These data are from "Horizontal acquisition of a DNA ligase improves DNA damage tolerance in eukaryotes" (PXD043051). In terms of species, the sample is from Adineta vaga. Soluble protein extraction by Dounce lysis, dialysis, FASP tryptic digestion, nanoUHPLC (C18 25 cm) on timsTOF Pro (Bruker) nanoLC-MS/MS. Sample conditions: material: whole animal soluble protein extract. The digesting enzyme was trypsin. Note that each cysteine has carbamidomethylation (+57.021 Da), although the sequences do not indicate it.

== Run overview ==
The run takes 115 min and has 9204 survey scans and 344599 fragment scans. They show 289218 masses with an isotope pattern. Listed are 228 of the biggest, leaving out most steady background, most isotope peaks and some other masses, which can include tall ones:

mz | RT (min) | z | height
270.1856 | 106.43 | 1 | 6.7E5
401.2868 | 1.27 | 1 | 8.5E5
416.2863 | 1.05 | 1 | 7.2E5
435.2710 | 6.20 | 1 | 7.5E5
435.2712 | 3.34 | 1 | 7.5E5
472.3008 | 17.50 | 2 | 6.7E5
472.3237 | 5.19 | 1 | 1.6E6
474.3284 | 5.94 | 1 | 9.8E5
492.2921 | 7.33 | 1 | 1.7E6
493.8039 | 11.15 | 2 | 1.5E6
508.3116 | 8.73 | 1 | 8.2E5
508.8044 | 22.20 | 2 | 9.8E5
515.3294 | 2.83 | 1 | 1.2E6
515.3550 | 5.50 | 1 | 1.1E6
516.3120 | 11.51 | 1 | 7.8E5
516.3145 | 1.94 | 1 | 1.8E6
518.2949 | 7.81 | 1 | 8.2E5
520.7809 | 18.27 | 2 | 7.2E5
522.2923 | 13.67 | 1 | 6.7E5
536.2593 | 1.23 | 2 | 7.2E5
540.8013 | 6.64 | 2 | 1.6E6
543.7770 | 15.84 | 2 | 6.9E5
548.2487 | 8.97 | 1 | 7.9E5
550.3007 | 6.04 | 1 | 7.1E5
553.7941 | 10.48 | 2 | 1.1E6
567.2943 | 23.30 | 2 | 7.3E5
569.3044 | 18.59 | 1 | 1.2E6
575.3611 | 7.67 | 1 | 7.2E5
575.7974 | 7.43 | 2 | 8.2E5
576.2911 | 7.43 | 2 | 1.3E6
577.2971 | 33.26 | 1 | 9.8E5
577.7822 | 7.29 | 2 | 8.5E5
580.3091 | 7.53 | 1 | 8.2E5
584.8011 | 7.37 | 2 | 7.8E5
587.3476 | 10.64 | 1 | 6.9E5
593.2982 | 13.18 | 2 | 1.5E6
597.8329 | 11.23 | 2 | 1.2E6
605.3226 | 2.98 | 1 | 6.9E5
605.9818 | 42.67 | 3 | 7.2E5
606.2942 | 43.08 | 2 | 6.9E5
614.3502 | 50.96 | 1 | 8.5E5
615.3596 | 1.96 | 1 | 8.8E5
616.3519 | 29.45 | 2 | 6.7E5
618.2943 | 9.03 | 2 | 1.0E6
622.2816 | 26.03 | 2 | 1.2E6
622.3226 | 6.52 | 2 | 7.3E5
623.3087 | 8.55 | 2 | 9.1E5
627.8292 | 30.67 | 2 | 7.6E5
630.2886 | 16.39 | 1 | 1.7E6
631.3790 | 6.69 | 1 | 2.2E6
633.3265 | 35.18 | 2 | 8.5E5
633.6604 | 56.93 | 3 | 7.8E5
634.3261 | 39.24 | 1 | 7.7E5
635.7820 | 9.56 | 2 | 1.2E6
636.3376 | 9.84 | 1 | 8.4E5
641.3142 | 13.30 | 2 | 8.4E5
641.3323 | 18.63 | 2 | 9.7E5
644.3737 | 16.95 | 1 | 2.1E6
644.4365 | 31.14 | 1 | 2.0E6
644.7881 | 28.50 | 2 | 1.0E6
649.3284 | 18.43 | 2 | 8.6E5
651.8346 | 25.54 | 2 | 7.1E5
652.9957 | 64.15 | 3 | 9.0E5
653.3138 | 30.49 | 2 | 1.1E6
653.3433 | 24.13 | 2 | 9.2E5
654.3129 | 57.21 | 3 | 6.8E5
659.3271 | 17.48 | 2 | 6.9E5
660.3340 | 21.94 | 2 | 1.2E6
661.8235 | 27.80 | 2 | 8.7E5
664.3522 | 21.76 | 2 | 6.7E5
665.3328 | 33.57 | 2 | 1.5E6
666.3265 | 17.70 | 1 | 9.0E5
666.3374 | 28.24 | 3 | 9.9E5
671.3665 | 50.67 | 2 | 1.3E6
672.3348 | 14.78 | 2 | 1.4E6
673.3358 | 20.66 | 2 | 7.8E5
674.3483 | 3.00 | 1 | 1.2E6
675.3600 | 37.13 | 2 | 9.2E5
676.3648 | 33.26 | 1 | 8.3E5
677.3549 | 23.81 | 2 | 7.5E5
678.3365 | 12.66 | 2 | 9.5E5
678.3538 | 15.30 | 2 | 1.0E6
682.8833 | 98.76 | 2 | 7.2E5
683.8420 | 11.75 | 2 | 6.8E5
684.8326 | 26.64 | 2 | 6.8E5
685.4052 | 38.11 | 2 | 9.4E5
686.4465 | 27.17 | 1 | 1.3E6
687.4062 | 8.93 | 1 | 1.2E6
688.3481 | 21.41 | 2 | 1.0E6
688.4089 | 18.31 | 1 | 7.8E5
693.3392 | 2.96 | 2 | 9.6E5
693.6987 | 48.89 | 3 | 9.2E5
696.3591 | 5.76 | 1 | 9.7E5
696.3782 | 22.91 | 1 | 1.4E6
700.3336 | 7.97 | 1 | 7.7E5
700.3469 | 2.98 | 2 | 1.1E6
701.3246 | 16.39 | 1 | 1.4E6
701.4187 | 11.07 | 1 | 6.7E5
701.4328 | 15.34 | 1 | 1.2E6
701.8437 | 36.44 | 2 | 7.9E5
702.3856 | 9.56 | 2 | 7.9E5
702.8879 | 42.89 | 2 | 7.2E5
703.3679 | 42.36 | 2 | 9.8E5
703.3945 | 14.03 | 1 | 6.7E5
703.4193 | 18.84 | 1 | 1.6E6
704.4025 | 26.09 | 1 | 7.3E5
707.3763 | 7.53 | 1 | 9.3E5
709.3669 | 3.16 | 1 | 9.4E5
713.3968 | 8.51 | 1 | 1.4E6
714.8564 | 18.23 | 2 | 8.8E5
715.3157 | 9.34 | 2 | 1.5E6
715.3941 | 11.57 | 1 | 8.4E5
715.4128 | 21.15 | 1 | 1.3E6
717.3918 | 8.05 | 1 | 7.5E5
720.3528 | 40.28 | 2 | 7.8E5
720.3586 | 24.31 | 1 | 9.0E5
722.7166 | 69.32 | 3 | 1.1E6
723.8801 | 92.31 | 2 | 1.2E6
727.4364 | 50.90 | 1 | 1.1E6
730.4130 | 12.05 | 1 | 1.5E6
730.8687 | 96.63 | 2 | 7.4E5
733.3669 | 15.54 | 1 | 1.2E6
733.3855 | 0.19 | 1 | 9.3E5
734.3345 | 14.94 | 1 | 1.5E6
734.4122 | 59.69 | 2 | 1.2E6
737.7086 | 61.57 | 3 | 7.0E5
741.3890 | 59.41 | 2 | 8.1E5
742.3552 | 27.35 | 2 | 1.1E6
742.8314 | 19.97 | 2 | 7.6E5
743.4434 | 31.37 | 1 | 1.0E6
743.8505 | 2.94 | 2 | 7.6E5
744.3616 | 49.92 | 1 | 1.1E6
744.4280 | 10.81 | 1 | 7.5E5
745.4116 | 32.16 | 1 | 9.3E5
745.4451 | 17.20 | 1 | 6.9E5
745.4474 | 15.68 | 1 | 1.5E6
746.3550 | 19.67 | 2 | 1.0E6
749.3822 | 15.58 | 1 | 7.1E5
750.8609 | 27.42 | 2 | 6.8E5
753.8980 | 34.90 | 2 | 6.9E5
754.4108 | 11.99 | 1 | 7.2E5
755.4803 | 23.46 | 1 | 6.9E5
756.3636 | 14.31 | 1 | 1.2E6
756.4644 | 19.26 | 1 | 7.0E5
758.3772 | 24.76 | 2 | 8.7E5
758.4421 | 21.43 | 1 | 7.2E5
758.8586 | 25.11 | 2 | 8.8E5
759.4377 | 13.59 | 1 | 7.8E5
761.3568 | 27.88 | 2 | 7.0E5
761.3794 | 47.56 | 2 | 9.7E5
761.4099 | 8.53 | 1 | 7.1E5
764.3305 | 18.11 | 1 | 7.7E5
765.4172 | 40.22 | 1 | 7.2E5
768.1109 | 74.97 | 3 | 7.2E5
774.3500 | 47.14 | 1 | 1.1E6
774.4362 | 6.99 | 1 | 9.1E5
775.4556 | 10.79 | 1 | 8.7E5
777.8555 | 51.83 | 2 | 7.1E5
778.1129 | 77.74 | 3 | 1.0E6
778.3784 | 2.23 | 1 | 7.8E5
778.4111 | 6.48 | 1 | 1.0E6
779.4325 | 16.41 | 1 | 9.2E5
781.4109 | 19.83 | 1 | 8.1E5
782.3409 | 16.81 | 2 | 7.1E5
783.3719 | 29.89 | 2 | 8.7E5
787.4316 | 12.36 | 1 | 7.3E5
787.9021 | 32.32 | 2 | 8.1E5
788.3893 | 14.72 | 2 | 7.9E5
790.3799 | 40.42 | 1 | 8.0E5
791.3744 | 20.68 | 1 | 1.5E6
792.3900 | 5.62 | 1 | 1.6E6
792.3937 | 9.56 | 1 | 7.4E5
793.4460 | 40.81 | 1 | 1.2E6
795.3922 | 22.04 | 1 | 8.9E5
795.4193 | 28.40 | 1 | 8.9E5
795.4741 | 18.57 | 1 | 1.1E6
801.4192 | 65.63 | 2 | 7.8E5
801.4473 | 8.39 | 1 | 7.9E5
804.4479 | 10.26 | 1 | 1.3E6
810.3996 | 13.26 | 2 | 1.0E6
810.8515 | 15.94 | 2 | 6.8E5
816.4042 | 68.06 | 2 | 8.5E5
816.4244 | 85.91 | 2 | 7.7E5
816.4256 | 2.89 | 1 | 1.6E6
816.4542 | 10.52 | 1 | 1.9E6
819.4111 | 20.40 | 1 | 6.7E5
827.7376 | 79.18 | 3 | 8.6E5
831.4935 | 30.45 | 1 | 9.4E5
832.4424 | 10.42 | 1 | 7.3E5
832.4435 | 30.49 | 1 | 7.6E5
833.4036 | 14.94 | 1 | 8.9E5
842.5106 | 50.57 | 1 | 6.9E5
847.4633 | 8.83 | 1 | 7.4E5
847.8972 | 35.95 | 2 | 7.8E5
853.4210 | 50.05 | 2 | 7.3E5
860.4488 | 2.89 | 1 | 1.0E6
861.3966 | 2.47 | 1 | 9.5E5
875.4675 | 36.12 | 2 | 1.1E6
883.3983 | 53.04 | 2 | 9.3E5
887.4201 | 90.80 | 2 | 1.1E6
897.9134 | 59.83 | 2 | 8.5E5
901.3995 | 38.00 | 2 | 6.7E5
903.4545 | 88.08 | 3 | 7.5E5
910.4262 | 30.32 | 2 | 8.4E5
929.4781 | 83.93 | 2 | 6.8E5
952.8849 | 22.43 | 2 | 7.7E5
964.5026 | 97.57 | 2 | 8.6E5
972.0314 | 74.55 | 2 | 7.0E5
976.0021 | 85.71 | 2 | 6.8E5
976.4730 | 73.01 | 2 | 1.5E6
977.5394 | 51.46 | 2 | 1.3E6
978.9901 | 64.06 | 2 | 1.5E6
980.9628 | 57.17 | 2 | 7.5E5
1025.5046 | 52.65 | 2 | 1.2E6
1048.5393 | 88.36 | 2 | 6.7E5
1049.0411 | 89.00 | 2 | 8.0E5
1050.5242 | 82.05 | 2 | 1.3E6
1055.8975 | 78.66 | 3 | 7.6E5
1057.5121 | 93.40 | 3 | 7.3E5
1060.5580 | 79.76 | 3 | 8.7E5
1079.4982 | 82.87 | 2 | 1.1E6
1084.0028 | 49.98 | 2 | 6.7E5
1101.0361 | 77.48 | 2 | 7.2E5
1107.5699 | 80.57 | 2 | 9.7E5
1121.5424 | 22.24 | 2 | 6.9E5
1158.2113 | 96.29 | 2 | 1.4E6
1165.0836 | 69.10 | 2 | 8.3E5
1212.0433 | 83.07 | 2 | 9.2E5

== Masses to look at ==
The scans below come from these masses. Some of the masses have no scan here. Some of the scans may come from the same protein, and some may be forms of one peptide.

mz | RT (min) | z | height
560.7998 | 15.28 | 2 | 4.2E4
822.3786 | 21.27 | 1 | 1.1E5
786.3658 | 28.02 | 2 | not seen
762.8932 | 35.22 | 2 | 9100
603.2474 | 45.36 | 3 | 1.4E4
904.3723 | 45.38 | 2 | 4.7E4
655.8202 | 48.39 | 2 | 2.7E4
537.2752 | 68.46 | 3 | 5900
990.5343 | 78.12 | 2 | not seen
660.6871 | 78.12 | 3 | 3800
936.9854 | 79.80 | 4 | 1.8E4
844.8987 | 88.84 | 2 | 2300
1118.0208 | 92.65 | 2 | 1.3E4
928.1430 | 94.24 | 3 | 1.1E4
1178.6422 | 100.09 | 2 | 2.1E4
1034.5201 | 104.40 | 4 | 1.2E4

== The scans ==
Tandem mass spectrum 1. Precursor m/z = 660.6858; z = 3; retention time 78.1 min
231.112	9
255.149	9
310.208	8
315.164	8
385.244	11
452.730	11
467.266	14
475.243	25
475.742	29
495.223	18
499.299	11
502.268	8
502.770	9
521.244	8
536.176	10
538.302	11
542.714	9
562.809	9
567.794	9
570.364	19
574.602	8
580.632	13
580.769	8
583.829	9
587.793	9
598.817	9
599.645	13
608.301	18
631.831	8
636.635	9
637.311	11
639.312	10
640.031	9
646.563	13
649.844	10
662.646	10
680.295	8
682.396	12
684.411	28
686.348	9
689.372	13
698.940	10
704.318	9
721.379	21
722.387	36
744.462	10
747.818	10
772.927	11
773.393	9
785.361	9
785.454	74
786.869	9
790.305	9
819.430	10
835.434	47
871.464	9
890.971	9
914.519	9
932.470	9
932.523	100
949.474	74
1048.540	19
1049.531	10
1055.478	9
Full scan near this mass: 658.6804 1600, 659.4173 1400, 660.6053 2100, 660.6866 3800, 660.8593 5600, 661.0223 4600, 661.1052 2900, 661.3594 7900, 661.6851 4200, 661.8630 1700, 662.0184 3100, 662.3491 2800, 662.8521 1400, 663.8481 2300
First choice: DELHILNNVFTNPNVLK
Confidence in the match: 90%
Other contenders: n/a
Explained peaks:
932.523	y8
785.454	y7
949.474	b8
835.434	b7
475.742	b8^2 isotope
684.411	y6
475.243	b8^2
721.379	b6
570.364	y5
1048.540	b9
495.223	b4
608.301	b5
914.519	y8-H2O

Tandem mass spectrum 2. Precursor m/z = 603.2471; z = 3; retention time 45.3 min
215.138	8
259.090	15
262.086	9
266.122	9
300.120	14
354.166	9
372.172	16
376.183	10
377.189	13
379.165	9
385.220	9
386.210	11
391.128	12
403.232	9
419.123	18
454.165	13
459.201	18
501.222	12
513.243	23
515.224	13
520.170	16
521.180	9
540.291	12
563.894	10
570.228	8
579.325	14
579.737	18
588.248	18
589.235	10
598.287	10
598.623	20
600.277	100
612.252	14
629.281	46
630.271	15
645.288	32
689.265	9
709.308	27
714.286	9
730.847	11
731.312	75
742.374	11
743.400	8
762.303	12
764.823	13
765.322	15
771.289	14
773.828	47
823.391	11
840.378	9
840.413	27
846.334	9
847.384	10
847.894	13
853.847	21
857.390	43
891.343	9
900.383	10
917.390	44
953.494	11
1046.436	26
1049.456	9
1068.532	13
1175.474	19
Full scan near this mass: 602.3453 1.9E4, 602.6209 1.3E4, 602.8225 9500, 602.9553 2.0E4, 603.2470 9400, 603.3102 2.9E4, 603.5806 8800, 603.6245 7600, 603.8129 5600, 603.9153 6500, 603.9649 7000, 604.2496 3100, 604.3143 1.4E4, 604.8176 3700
First choice: TCEEIEEWMSHNS[Formyl]K
Confidence in the match: 85%
Other contenders: n/a
Explained peaks:
600.277	y5
731.312	y6
773.828	y12^2
917.390	y7
709.308	y11^2
1046.436	y8
513.243	y4
853.847	y13^2
1175.474	y9
459.201	y7^2
419.123	internal CEE
588.248	y9^2
579.737	y9-NH3^2
520.170	b4
259.090	internal EE
765.322	y12-NH3^2
764.823	y12-H2O^2
454.165	internal SHNS[Formyl]
391.128	b3
501.222	internal EEIE
762.303	b6
376.183	y3
714.286	y6-NH3
891.343	b7
262.086	b2

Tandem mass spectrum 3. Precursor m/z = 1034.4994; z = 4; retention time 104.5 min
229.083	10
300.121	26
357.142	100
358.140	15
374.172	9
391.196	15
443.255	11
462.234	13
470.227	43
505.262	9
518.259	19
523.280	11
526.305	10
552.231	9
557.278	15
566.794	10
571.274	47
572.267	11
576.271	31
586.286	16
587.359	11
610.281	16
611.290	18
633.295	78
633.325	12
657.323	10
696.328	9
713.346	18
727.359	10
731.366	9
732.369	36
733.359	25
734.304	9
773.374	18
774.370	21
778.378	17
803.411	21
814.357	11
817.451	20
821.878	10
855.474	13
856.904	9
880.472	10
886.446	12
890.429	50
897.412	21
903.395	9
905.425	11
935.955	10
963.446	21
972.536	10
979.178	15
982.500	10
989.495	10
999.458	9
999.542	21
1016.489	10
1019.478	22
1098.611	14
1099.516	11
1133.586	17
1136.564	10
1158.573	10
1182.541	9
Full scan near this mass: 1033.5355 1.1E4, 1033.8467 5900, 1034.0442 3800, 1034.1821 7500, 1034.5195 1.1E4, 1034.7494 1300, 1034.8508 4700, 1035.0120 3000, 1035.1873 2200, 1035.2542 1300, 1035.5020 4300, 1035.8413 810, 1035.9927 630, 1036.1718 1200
First choice: no confident match

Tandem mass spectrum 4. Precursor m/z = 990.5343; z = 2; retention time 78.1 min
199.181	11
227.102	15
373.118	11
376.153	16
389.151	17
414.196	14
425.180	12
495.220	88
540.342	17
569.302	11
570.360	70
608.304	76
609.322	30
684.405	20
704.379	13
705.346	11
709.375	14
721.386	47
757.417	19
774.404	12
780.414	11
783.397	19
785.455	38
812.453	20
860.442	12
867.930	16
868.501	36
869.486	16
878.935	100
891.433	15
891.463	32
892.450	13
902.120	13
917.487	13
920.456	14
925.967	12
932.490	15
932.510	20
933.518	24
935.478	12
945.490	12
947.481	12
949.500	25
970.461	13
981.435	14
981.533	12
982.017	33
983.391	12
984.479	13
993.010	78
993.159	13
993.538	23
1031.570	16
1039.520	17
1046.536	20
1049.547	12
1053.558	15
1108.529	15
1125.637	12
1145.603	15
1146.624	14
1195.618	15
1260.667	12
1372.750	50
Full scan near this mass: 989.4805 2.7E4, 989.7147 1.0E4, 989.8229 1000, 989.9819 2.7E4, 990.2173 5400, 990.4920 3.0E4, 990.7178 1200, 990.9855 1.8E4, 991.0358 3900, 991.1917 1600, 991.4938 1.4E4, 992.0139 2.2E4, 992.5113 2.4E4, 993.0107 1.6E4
The same neutral mass as scan 1, at another charge and at about the same time. Shared peaks include that scan's b4, b5, b6, y5, y6, y7 and y8.
First choice: DELHILNNVFTNPNVLK
Confidence in the match: 99%
Other contenders: n/a
Explained peaks:
495.220	b4
608.304	b5
570.360	y5
1372.750	y12
721.386	b6
785.455	y7
868.501	y15^2
982.017	precursor-NH3^2
684.405	y6
932.510	y8
1031.570	y9
1195.618	b10
917.487	b16^2
981.533	precursor-H2O^2

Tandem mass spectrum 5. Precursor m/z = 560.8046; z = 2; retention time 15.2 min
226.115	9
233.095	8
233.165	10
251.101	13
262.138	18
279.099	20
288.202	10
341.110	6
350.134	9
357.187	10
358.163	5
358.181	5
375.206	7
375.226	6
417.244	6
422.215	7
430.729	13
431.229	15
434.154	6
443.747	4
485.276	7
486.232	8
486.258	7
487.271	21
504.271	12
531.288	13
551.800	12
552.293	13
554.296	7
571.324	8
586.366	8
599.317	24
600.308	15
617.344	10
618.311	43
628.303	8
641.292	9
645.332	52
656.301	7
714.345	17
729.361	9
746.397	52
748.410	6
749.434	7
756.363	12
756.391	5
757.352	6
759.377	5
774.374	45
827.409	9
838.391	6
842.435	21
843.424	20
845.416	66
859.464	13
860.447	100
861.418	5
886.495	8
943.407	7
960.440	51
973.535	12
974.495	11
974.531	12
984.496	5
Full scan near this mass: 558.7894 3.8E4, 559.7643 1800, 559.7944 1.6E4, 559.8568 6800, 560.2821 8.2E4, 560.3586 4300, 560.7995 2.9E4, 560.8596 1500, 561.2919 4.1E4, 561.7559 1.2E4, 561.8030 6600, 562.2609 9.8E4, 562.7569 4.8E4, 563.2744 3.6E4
First choice: FLNKNEIDK
Confidence in the match: 99%
Other contenders: n/a
Explained peaks:
860.447	y7
746.397	b6
618.311	y5
487.271	y8^2
842.435	b7-NH3
843.424	y7-NH3
262.138	y2
600.308	b5-NH3
859.464	b7
552.293	precursor-NH3^2
430.729	y7^2
974.531	y8 isotope
551.800	precursor-H2O^2
504.271	y4
973.535	y8
974.495	b8
617.344	b5
357.187	b3-H2O
233.165	a2
729.361	b6-NH3
486.232	internal NKNE
486.258	y4-H2O
422.215	y7-NH3^2
485.276	internal KNEI
375.206	b3
375.226	y3
358.181	b3-NH3
358.163	internal EID

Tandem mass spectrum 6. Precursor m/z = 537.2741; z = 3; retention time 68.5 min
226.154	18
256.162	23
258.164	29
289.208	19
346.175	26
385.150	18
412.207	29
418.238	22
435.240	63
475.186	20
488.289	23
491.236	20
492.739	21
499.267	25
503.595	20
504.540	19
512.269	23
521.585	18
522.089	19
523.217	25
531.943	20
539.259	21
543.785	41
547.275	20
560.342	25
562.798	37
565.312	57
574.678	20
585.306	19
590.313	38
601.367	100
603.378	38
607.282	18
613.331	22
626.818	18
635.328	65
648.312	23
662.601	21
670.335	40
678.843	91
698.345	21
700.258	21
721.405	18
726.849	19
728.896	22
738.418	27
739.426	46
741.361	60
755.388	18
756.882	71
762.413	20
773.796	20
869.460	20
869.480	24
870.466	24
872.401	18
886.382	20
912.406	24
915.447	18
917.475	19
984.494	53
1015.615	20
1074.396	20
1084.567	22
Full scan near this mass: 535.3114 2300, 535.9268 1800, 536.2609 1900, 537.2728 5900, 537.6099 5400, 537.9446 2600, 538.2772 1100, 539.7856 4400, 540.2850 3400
First choice: PGVSWVDMHLLAER
Confidence in the match: 99%
Other contenders: n/a
Explained peaks:
601.367	y5
678.843	y11^2
756.882	y13^2
635.328	y10^2
435.240	y7^2
741.361	b7
984.494	y8
670.335	y11-NH3^2
738.418	y6
488.289	y4
869.460	y7
226.154	a3
721.405	y6-NH3
872.401	b8
626.818	y10-NH3^2

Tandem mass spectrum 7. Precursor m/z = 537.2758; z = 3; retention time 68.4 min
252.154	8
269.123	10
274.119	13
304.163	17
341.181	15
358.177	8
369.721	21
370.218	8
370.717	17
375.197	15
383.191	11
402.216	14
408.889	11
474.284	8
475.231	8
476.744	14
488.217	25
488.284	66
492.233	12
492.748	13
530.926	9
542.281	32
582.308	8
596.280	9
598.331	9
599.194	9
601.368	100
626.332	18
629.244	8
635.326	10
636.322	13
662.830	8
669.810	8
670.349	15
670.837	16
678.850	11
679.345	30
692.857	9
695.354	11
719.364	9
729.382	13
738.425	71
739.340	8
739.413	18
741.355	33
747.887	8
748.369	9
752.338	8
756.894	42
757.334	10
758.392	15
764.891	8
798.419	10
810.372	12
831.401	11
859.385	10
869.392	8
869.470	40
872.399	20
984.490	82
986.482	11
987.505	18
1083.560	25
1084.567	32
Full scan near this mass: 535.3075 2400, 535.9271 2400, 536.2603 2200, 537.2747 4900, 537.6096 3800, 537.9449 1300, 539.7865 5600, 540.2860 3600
The same precursor as scan 6 and at about the same time. Shared peaks include scan 6's y4, y5, y6, y7, y8, y10^2, y11^2 and y13^2.
First choice: PGVSWVDMHLLAER
Confidence in the match: 99%
Other contenders: n/a
Explained peaks:
601.368	y5
984.490	y8
738.425	y6
488.284	y4
756.894	y13^2
869.470	y7
741.355	b7
542.281	y9^2
1084.567	y9 isotope
488.217	internal SWVD
1083.560	y9
369.721	y6^2
872.399	b8
626.332	b6
304.163	y2
375.197	y3
341.181	b4
492.748	y8^2
274.119	internal SW
678.850	y11^2
635.326	y10^2
748.369	y13-NH3^2
598.331	a6
719.364	y12-H2O^2
358.177	y3-NH3
747.887	y13-H2O^2

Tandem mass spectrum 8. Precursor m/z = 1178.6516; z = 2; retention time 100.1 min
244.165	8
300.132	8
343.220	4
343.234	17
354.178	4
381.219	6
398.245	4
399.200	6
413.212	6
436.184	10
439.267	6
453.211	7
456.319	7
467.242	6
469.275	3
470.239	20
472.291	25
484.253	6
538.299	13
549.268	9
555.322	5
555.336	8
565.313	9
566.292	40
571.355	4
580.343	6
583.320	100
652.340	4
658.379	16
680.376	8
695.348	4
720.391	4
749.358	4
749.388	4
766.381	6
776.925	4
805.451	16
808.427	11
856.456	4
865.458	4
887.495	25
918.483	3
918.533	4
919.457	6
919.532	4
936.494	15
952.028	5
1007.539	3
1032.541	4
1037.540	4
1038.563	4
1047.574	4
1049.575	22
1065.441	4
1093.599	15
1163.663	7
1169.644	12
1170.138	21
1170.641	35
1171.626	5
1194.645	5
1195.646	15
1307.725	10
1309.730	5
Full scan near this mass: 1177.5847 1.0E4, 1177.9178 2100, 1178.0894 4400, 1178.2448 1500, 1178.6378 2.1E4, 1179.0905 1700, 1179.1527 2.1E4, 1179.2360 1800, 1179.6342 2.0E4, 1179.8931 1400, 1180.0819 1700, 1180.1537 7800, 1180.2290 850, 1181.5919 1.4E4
First choice: no peptide assigned

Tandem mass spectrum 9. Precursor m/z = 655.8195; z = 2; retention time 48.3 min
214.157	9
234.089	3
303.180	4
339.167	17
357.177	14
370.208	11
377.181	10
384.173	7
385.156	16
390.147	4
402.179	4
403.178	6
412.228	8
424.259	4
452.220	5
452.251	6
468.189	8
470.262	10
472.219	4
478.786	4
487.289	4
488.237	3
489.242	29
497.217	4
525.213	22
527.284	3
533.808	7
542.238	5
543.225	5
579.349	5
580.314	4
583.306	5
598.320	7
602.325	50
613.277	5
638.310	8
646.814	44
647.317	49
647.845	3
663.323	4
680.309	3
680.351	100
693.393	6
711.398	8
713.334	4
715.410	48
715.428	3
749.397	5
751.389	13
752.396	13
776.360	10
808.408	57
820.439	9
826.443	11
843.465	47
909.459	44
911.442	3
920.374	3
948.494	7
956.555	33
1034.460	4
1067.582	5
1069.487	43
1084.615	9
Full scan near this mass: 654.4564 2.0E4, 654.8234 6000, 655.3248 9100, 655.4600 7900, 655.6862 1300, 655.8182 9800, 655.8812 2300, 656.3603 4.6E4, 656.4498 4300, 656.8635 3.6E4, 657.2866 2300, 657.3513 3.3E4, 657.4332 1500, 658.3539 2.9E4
First choice: QLCTGAPGFGFR
Confidence in the match: 99%
Other contenders: n/a
Explained peaks:
680.351	y6
808.408	y8
647.317	precursor-H2O^2 isotope
909.459	y9
646.814	precursor-H2O^2
1069.487	y10
385.156	b3-NH3
751.389	y7
214.157	a2
384.173	b3-H2O
543.225	b5-NH3
542.238	b5-H2O
613.277	b6-H2O
663.323	y6-NH3
390.147	internal CTGA
402.179	b3

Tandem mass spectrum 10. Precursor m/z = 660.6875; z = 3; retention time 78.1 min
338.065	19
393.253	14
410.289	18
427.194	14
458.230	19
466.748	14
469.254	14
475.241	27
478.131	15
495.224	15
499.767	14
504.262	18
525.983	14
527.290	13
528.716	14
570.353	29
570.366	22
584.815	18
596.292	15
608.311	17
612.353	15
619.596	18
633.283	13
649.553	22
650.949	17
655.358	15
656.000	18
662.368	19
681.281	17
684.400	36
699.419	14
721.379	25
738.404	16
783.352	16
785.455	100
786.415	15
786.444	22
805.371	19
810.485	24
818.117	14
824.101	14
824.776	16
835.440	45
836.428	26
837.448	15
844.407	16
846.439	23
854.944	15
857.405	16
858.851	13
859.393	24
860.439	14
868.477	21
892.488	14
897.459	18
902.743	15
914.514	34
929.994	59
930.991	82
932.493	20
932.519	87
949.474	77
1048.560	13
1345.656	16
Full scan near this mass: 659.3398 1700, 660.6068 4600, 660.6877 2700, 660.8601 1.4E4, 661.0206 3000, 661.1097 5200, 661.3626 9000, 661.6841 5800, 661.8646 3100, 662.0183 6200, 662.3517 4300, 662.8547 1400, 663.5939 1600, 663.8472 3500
The same precursor as scan 1 and at about the same time. The peaks in common include scan 1's b7, b8, b8^2, b9, y5, y6, y7 and y8.
First choice: DELHILNNVFTNPNVLK
Confidence in the match: 99%
Other contenders: n/a
Explained peaks:
785.455	y7
932.519	y8
949.474	b8
835.440	b7
684.400	y6
914.514	y8-H2O
475.241	b8^2
721.379	b6
570.366	y5
608.311	b5
495.224	b4
427.194	internal TNPN
1048.560	b9

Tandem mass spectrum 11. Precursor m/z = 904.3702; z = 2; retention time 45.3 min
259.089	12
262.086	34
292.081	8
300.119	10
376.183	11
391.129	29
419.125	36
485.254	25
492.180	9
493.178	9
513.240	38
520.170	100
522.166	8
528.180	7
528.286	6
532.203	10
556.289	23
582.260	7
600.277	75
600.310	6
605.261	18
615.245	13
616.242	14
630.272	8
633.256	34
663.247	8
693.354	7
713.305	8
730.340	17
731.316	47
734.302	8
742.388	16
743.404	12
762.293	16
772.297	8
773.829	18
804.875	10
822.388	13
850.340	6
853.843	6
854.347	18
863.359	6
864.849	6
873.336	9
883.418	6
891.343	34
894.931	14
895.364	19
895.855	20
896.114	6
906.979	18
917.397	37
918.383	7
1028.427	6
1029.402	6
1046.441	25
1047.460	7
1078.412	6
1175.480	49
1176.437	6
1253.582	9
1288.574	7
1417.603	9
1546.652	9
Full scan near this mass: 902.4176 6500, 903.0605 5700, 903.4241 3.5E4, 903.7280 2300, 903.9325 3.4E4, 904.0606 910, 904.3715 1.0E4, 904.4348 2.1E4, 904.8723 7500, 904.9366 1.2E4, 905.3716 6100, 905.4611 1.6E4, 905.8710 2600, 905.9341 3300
Same neutral mass as scan 2, in a different charge state and at about the same time. Shared peaks include that scan's y4, y5, y6, y7, y8, y9, y12^2 and y13^2.
First choice: TCEEIEEWMSHNS[Formyl]K
Confidence in the match: 85%
Other contenders: n/a
Explained peaks:
520.170	b4
600.277	y5
1175.480	y9
731.316	y6
513.240	y4
917.397	y7
419.125	internal CEE
262.086	b2
891.343	b7
633.256	b5
391.129	b3
1046.441	y8
895.855	precursor-NH3^2
895.364	precursor-H2O^2
773.829	y12^2
605.261	a5
762.293	b6
615.245	b5-H2O
376.183	y3
492.180	a4
1417.603	y11
873.336	b7-H2O
1546.652	y12
713.305	y6-H2O
734.302	a6
582.260	y5-H2O
1288.574	y10
1028.427	y8-H2O
853.843	y13^2
1029.402	y8-NH3

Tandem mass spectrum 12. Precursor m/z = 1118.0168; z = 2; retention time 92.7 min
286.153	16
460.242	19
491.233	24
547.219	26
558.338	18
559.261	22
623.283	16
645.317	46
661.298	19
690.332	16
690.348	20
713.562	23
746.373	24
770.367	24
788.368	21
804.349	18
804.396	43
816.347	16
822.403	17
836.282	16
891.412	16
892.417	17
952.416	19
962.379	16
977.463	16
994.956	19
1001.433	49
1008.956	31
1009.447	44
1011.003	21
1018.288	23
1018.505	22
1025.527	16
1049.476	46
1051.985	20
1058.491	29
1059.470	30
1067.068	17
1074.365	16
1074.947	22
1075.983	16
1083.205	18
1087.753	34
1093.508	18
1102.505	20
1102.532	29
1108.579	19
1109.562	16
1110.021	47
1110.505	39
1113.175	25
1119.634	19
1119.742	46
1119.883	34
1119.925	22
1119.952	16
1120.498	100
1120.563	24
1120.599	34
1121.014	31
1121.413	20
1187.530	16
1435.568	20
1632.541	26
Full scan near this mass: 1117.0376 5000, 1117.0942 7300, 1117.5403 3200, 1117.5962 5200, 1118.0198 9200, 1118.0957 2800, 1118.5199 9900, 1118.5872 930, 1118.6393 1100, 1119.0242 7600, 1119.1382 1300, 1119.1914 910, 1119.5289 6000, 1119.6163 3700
First choice: no confident match

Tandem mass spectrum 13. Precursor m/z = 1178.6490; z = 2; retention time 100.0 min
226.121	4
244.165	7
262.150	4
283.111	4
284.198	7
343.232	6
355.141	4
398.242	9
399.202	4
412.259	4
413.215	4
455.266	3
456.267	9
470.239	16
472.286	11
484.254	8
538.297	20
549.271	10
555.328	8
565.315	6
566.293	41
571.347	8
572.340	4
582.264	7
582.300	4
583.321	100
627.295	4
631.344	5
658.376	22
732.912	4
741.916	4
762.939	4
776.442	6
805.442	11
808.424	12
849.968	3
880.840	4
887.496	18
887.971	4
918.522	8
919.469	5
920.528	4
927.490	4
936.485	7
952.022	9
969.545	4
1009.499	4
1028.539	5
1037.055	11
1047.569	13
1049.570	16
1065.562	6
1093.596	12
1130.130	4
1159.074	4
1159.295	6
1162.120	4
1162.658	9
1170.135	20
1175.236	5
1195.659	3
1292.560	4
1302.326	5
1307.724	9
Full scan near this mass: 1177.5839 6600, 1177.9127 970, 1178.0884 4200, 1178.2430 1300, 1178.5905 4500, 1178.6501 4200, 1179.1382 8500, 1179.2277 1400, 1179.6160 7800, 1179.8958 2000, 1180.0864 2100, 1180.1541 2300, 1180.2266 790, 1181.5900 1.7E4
First choice: unidentified

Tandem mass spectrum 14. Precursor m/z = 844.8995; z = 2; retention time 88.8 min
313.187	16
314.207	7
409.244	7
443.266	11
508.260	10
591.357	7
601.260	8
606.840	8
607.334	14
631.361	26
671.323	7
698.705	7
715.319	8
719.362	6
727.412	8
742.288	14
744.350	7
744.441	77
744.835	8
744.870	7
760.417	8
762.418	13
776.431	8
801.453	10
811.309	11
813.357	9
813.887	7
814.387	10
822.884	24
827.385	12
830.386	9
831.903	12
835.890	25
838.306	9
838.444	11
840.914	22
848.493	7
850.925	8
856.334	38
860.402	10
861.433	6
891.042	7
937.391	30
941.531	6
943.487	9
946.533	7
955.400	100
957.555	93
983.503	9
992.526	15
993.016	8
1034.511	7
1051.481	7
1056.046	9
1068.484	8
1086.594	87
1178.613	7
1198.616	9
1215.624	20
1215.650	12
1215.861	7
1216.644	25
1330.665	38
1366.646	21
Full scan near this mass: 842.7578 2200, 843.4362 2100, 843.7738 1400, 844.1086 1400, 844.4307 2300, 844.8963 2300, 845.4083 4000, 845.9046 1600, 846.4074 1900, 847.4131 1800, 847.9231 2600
First choice: unknown

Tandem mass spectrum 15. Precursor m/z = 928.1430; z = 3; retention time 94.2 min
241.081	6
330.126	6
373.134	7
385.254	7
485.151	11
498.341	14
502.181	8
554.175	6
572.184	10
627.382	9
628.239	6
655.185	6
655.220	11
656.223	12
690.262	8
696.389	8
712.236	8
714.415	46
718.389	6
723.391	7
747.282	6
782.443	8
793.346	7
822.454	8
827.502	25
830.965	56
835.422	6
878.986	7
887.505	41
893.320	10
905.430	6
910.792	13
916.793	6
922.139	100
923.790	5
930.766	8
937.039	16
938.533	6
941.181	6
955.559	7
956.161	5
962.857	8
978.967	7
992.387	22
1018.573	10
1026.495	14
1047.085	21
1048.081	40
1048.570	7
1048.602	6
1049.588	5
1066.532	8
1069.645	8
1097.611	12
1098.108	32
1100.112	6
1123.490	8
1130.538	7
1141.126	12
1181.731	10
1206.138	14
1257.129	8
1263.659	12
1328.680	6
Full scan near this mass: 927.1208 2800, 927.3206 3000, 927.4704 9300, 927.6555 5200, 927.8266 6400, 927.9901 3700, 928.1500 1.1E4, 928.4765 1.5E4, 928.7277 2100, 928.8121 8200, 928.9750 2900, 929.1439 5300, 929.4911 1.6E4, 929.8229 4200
First choice: EQDESTGYVLPNHMLLQISEILPR
Confidence in the match: 95%
Other contenders: n/a
Explained peaks:
922.139	precursor-H2O^3
830.965	y14^2
714.415	y6
887.505	y15^2
1098.108	y19^2 isotope
827.502	y7
992.387	b9-NH3
1047.085	y18^2
937.039	y16^2
1026.495	b18-NH3^2
498.341	y4
1141.126	y20^2
1097.611	y19^2
485.151	b4-NH3
572.184	b5-NH3
1018.573	y17^2
893.320	b8-NH3
1181.731	y10
627.382	y5
690.262	b6
782.443	y13^2
822.454	y14-NH3^2
502.181	b4
878.986	y15-NH3^2
955.559	y8
373.134	b3
385.254	y3
241.081	b2-NH3
905.430	b16-H2O^2
938.533	y8-NH3
747.282	b7

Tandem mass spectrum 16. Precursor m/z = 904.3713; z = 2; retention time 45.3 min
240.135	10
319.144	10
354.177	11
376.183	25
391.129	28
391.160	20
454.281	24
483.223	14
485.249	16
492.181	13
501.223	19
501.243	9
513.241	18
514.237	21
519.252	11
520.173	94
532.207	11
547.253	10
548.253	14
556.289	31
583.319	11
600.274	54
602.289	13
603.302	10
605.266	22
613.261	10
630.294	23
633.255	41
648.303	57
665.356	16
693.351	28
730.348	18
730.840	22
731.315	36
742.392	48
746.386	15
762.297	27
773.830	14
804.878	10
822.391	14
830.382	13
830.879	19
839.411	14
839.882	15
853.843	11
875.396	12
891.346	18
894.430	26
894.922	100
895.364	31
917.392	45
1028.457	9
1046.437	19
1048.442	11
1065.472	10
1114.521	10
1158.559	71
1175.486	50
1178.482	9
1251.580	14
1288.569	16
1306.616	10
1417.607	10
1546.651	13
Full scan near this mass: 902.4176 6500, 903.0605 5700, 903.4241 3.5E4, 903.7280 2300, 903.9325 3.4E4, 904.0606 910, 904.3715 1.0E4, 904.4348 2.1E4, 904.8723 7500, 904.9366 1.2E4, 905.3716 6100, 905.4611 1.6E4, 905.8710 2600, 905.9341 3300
Same precursor as scan 11 and at about the same time. The peaks in common include that scan's y7, y8, y9, y10, y11, y12, y12^2 and y13^2.
First choice: TCEEIEEWMSHNS[Formyl]K
Confidence in the match: 85%
Other contenders: n/a
Explained peaks:
520.173	b4
600.274	y5
1175.486	y9
917.392	y7
633.255	b5
731.315	y6
895.364	precursor-H2O^2
391.129	b3
762.297	b6
376.183	y3
1046.437	y8
501.223	internal EEIE
891.346	b7
513.241	y4
1288.569	y10
773.830	y12^2
1546.651	y12
853.843	y13^2
532.207	internal CEEI
1417.607	y11

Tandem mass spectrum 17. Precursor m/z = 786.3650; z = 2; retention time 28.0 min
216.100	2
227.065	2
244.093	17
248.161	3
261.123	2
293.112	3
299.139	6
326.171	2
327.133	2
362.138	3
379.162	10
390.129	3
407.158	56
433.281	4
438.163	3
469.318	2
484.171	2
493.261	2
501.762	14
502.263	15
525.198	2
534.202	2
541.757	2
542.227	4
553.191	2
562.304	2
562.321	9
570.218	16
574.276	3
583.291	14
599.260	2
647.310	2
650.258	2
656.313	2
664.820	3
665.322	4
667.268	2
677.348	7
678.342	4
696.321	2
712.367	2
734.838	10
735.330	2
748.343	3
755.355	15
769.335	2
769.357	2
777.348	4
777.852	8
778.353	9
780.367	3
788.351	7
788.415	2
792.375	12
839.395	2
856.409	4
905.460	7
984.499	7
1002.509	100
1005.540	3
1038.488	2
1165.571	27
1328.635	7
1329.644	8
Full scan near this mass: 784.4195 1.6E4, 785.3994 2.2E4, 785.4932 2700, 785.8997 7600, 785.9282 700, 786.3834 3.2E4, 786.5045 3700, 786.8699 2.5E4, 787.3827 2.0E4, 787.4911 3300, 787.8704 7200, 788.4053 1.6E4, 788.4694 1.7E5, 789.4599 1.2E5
First choice: no peptide assigned

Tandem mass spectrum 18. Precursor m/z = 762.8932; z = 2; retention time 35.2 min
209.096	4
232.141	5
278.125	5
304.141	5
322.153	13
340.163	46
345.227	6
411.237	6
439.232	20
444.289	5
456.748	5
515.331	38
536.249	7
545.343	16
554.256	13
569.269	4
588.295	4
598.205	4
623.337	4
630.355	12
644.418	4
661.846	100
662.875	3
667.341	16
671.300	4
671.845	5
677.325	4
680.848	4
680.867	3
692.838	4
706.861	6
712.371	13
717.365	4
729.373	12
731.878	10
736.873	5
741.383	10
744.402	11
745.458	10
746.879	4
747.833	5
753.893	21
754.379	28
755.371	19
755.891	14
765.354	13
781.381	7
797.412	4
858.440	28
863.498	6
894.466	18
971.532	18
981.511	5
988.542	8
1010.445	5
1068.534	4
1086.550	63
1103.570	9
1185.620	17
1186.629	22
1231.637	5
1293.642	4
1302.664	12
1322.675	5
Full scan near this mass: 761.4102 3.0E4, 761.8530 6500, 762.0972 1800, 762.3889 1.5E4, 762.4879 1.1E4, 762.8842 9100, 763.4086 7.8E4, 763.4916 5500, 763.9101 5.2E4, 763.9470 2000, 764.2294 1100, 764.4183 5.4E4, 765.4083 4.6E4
First choice: TTHVDLNNDGIIGR
Confidence in the match: 99%
Other contenders: n/a
Explained peaks:
661.846	y12^2
1086.550	y10
340.163	b3
515.331	y5
858.440	y8
754.379	precursor-NH3^2
1186.629	y11 isotope
753.893	precursor-H2O^2
439.232	b4
971.532	y9
1185.620	y11
667.341	b6
712.371	y13^2
554.256	b5
322.153	b3-H2O
630.355	y6
744.402	y7
536.249	b5-H2O
781.381	b7
411.237	a4
345.227	y3
232.141	y2
1010.445	b9
1322.675	y12
1293.642	b12
1068.534	y10-H2O

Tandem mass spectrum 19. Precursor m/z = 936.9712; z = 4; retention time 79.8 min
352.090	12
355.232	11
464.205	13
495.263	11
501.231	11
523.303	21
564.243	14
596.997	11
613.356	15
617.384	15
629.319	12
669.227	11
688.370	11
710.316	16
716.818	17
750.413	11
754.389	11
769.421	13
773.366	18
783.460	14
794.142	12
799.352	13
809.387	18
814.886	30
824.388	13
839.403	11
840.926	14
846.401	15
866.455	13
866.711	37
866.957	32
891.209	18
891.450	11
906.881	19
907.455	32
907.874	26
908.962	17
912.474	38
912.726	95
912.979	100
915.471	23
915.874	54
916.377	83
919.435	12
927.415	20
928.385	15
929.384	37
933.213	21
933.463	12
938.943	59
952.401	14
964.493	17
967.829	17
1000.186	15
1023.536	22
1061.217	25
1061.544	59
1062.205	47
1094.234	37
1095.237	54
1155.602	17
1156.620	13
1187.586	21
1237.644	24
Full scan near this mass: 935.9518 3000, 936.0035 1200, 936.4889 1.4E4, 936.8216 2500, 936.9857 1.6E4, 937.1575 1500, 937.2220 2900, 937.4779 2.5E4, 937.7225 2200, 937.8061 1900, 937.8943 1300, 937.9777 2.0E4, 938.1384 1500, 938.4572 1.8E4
First choice: not identified

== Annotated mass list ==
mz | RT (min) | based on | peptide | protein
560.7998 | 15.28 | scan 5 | FLNKNEIDK | Xaa-Pro dipeptidase (A0A816DVH0)
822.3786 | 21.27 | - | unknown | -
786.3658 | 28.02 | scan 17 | unknown | -
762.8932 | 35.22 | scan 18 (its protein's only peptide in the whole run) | TTHVDLNNDGIIGR | Uncharacterized protein (A0A815V737) (rests on one peptide)
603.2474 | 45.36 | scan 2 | TCEEIEEWMSHNS[Formyl]K | Xaa-Pro dipeptidase (A0A816DVH0)
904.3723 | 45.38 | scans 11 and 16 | TCEEIEEWMSHNS[Formyl]K | Xaa-Pro dipeptidase (A0A816DVH0)
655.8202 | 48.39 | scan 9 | QLCTGAPGFGFR | Peptidyl-prolyl cis-trans isomerase (A0A813Q458)
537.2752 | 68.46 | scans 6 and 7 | PGVSWVDMHLLAER | Xaa-Pro dipeptidase (A0A816DVH0)
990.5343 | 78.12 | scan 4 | DELHILNNVFTNPNVLK | Exosome complex component 10 homolog (A0A816A2M2)
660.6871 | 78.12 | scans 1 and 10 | DELHILNNVFTNPNVLK | Exosome complex component 10 homolog (A0A816A2M2)
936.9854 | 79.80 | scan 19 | unknown | -
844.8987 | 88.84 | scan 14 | unknown | -
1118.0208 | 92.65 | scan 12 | unknown | -
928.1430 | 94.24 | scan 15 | EQDESTGYVLPNHMLLQISEILPR | Exosome complex component 10 homolog (A0A816A2M2)
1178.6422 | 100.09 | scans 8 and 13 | unknown | -
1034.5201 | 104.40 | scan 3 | unknown | -

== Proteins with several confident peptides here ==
- Scans 1, 4, 10 and 15: 2 peptides of Exosome complex component 10 homolog (XAT740_LOCUS46515, A0A816A2M2, Adineta ricciae). These scans cover residues 333-349 and 506-529 of its 860 residues.
- Scans 2, 5, 6, 7, 11 and 16: 3 peptides of Xaa-Pro dipeptidase (XAT740_LOCUS53555, A0A816DVH0, Adineta ricciae). These scans cover residues 325-338, 437-445 and 474-487 of its 519 residues.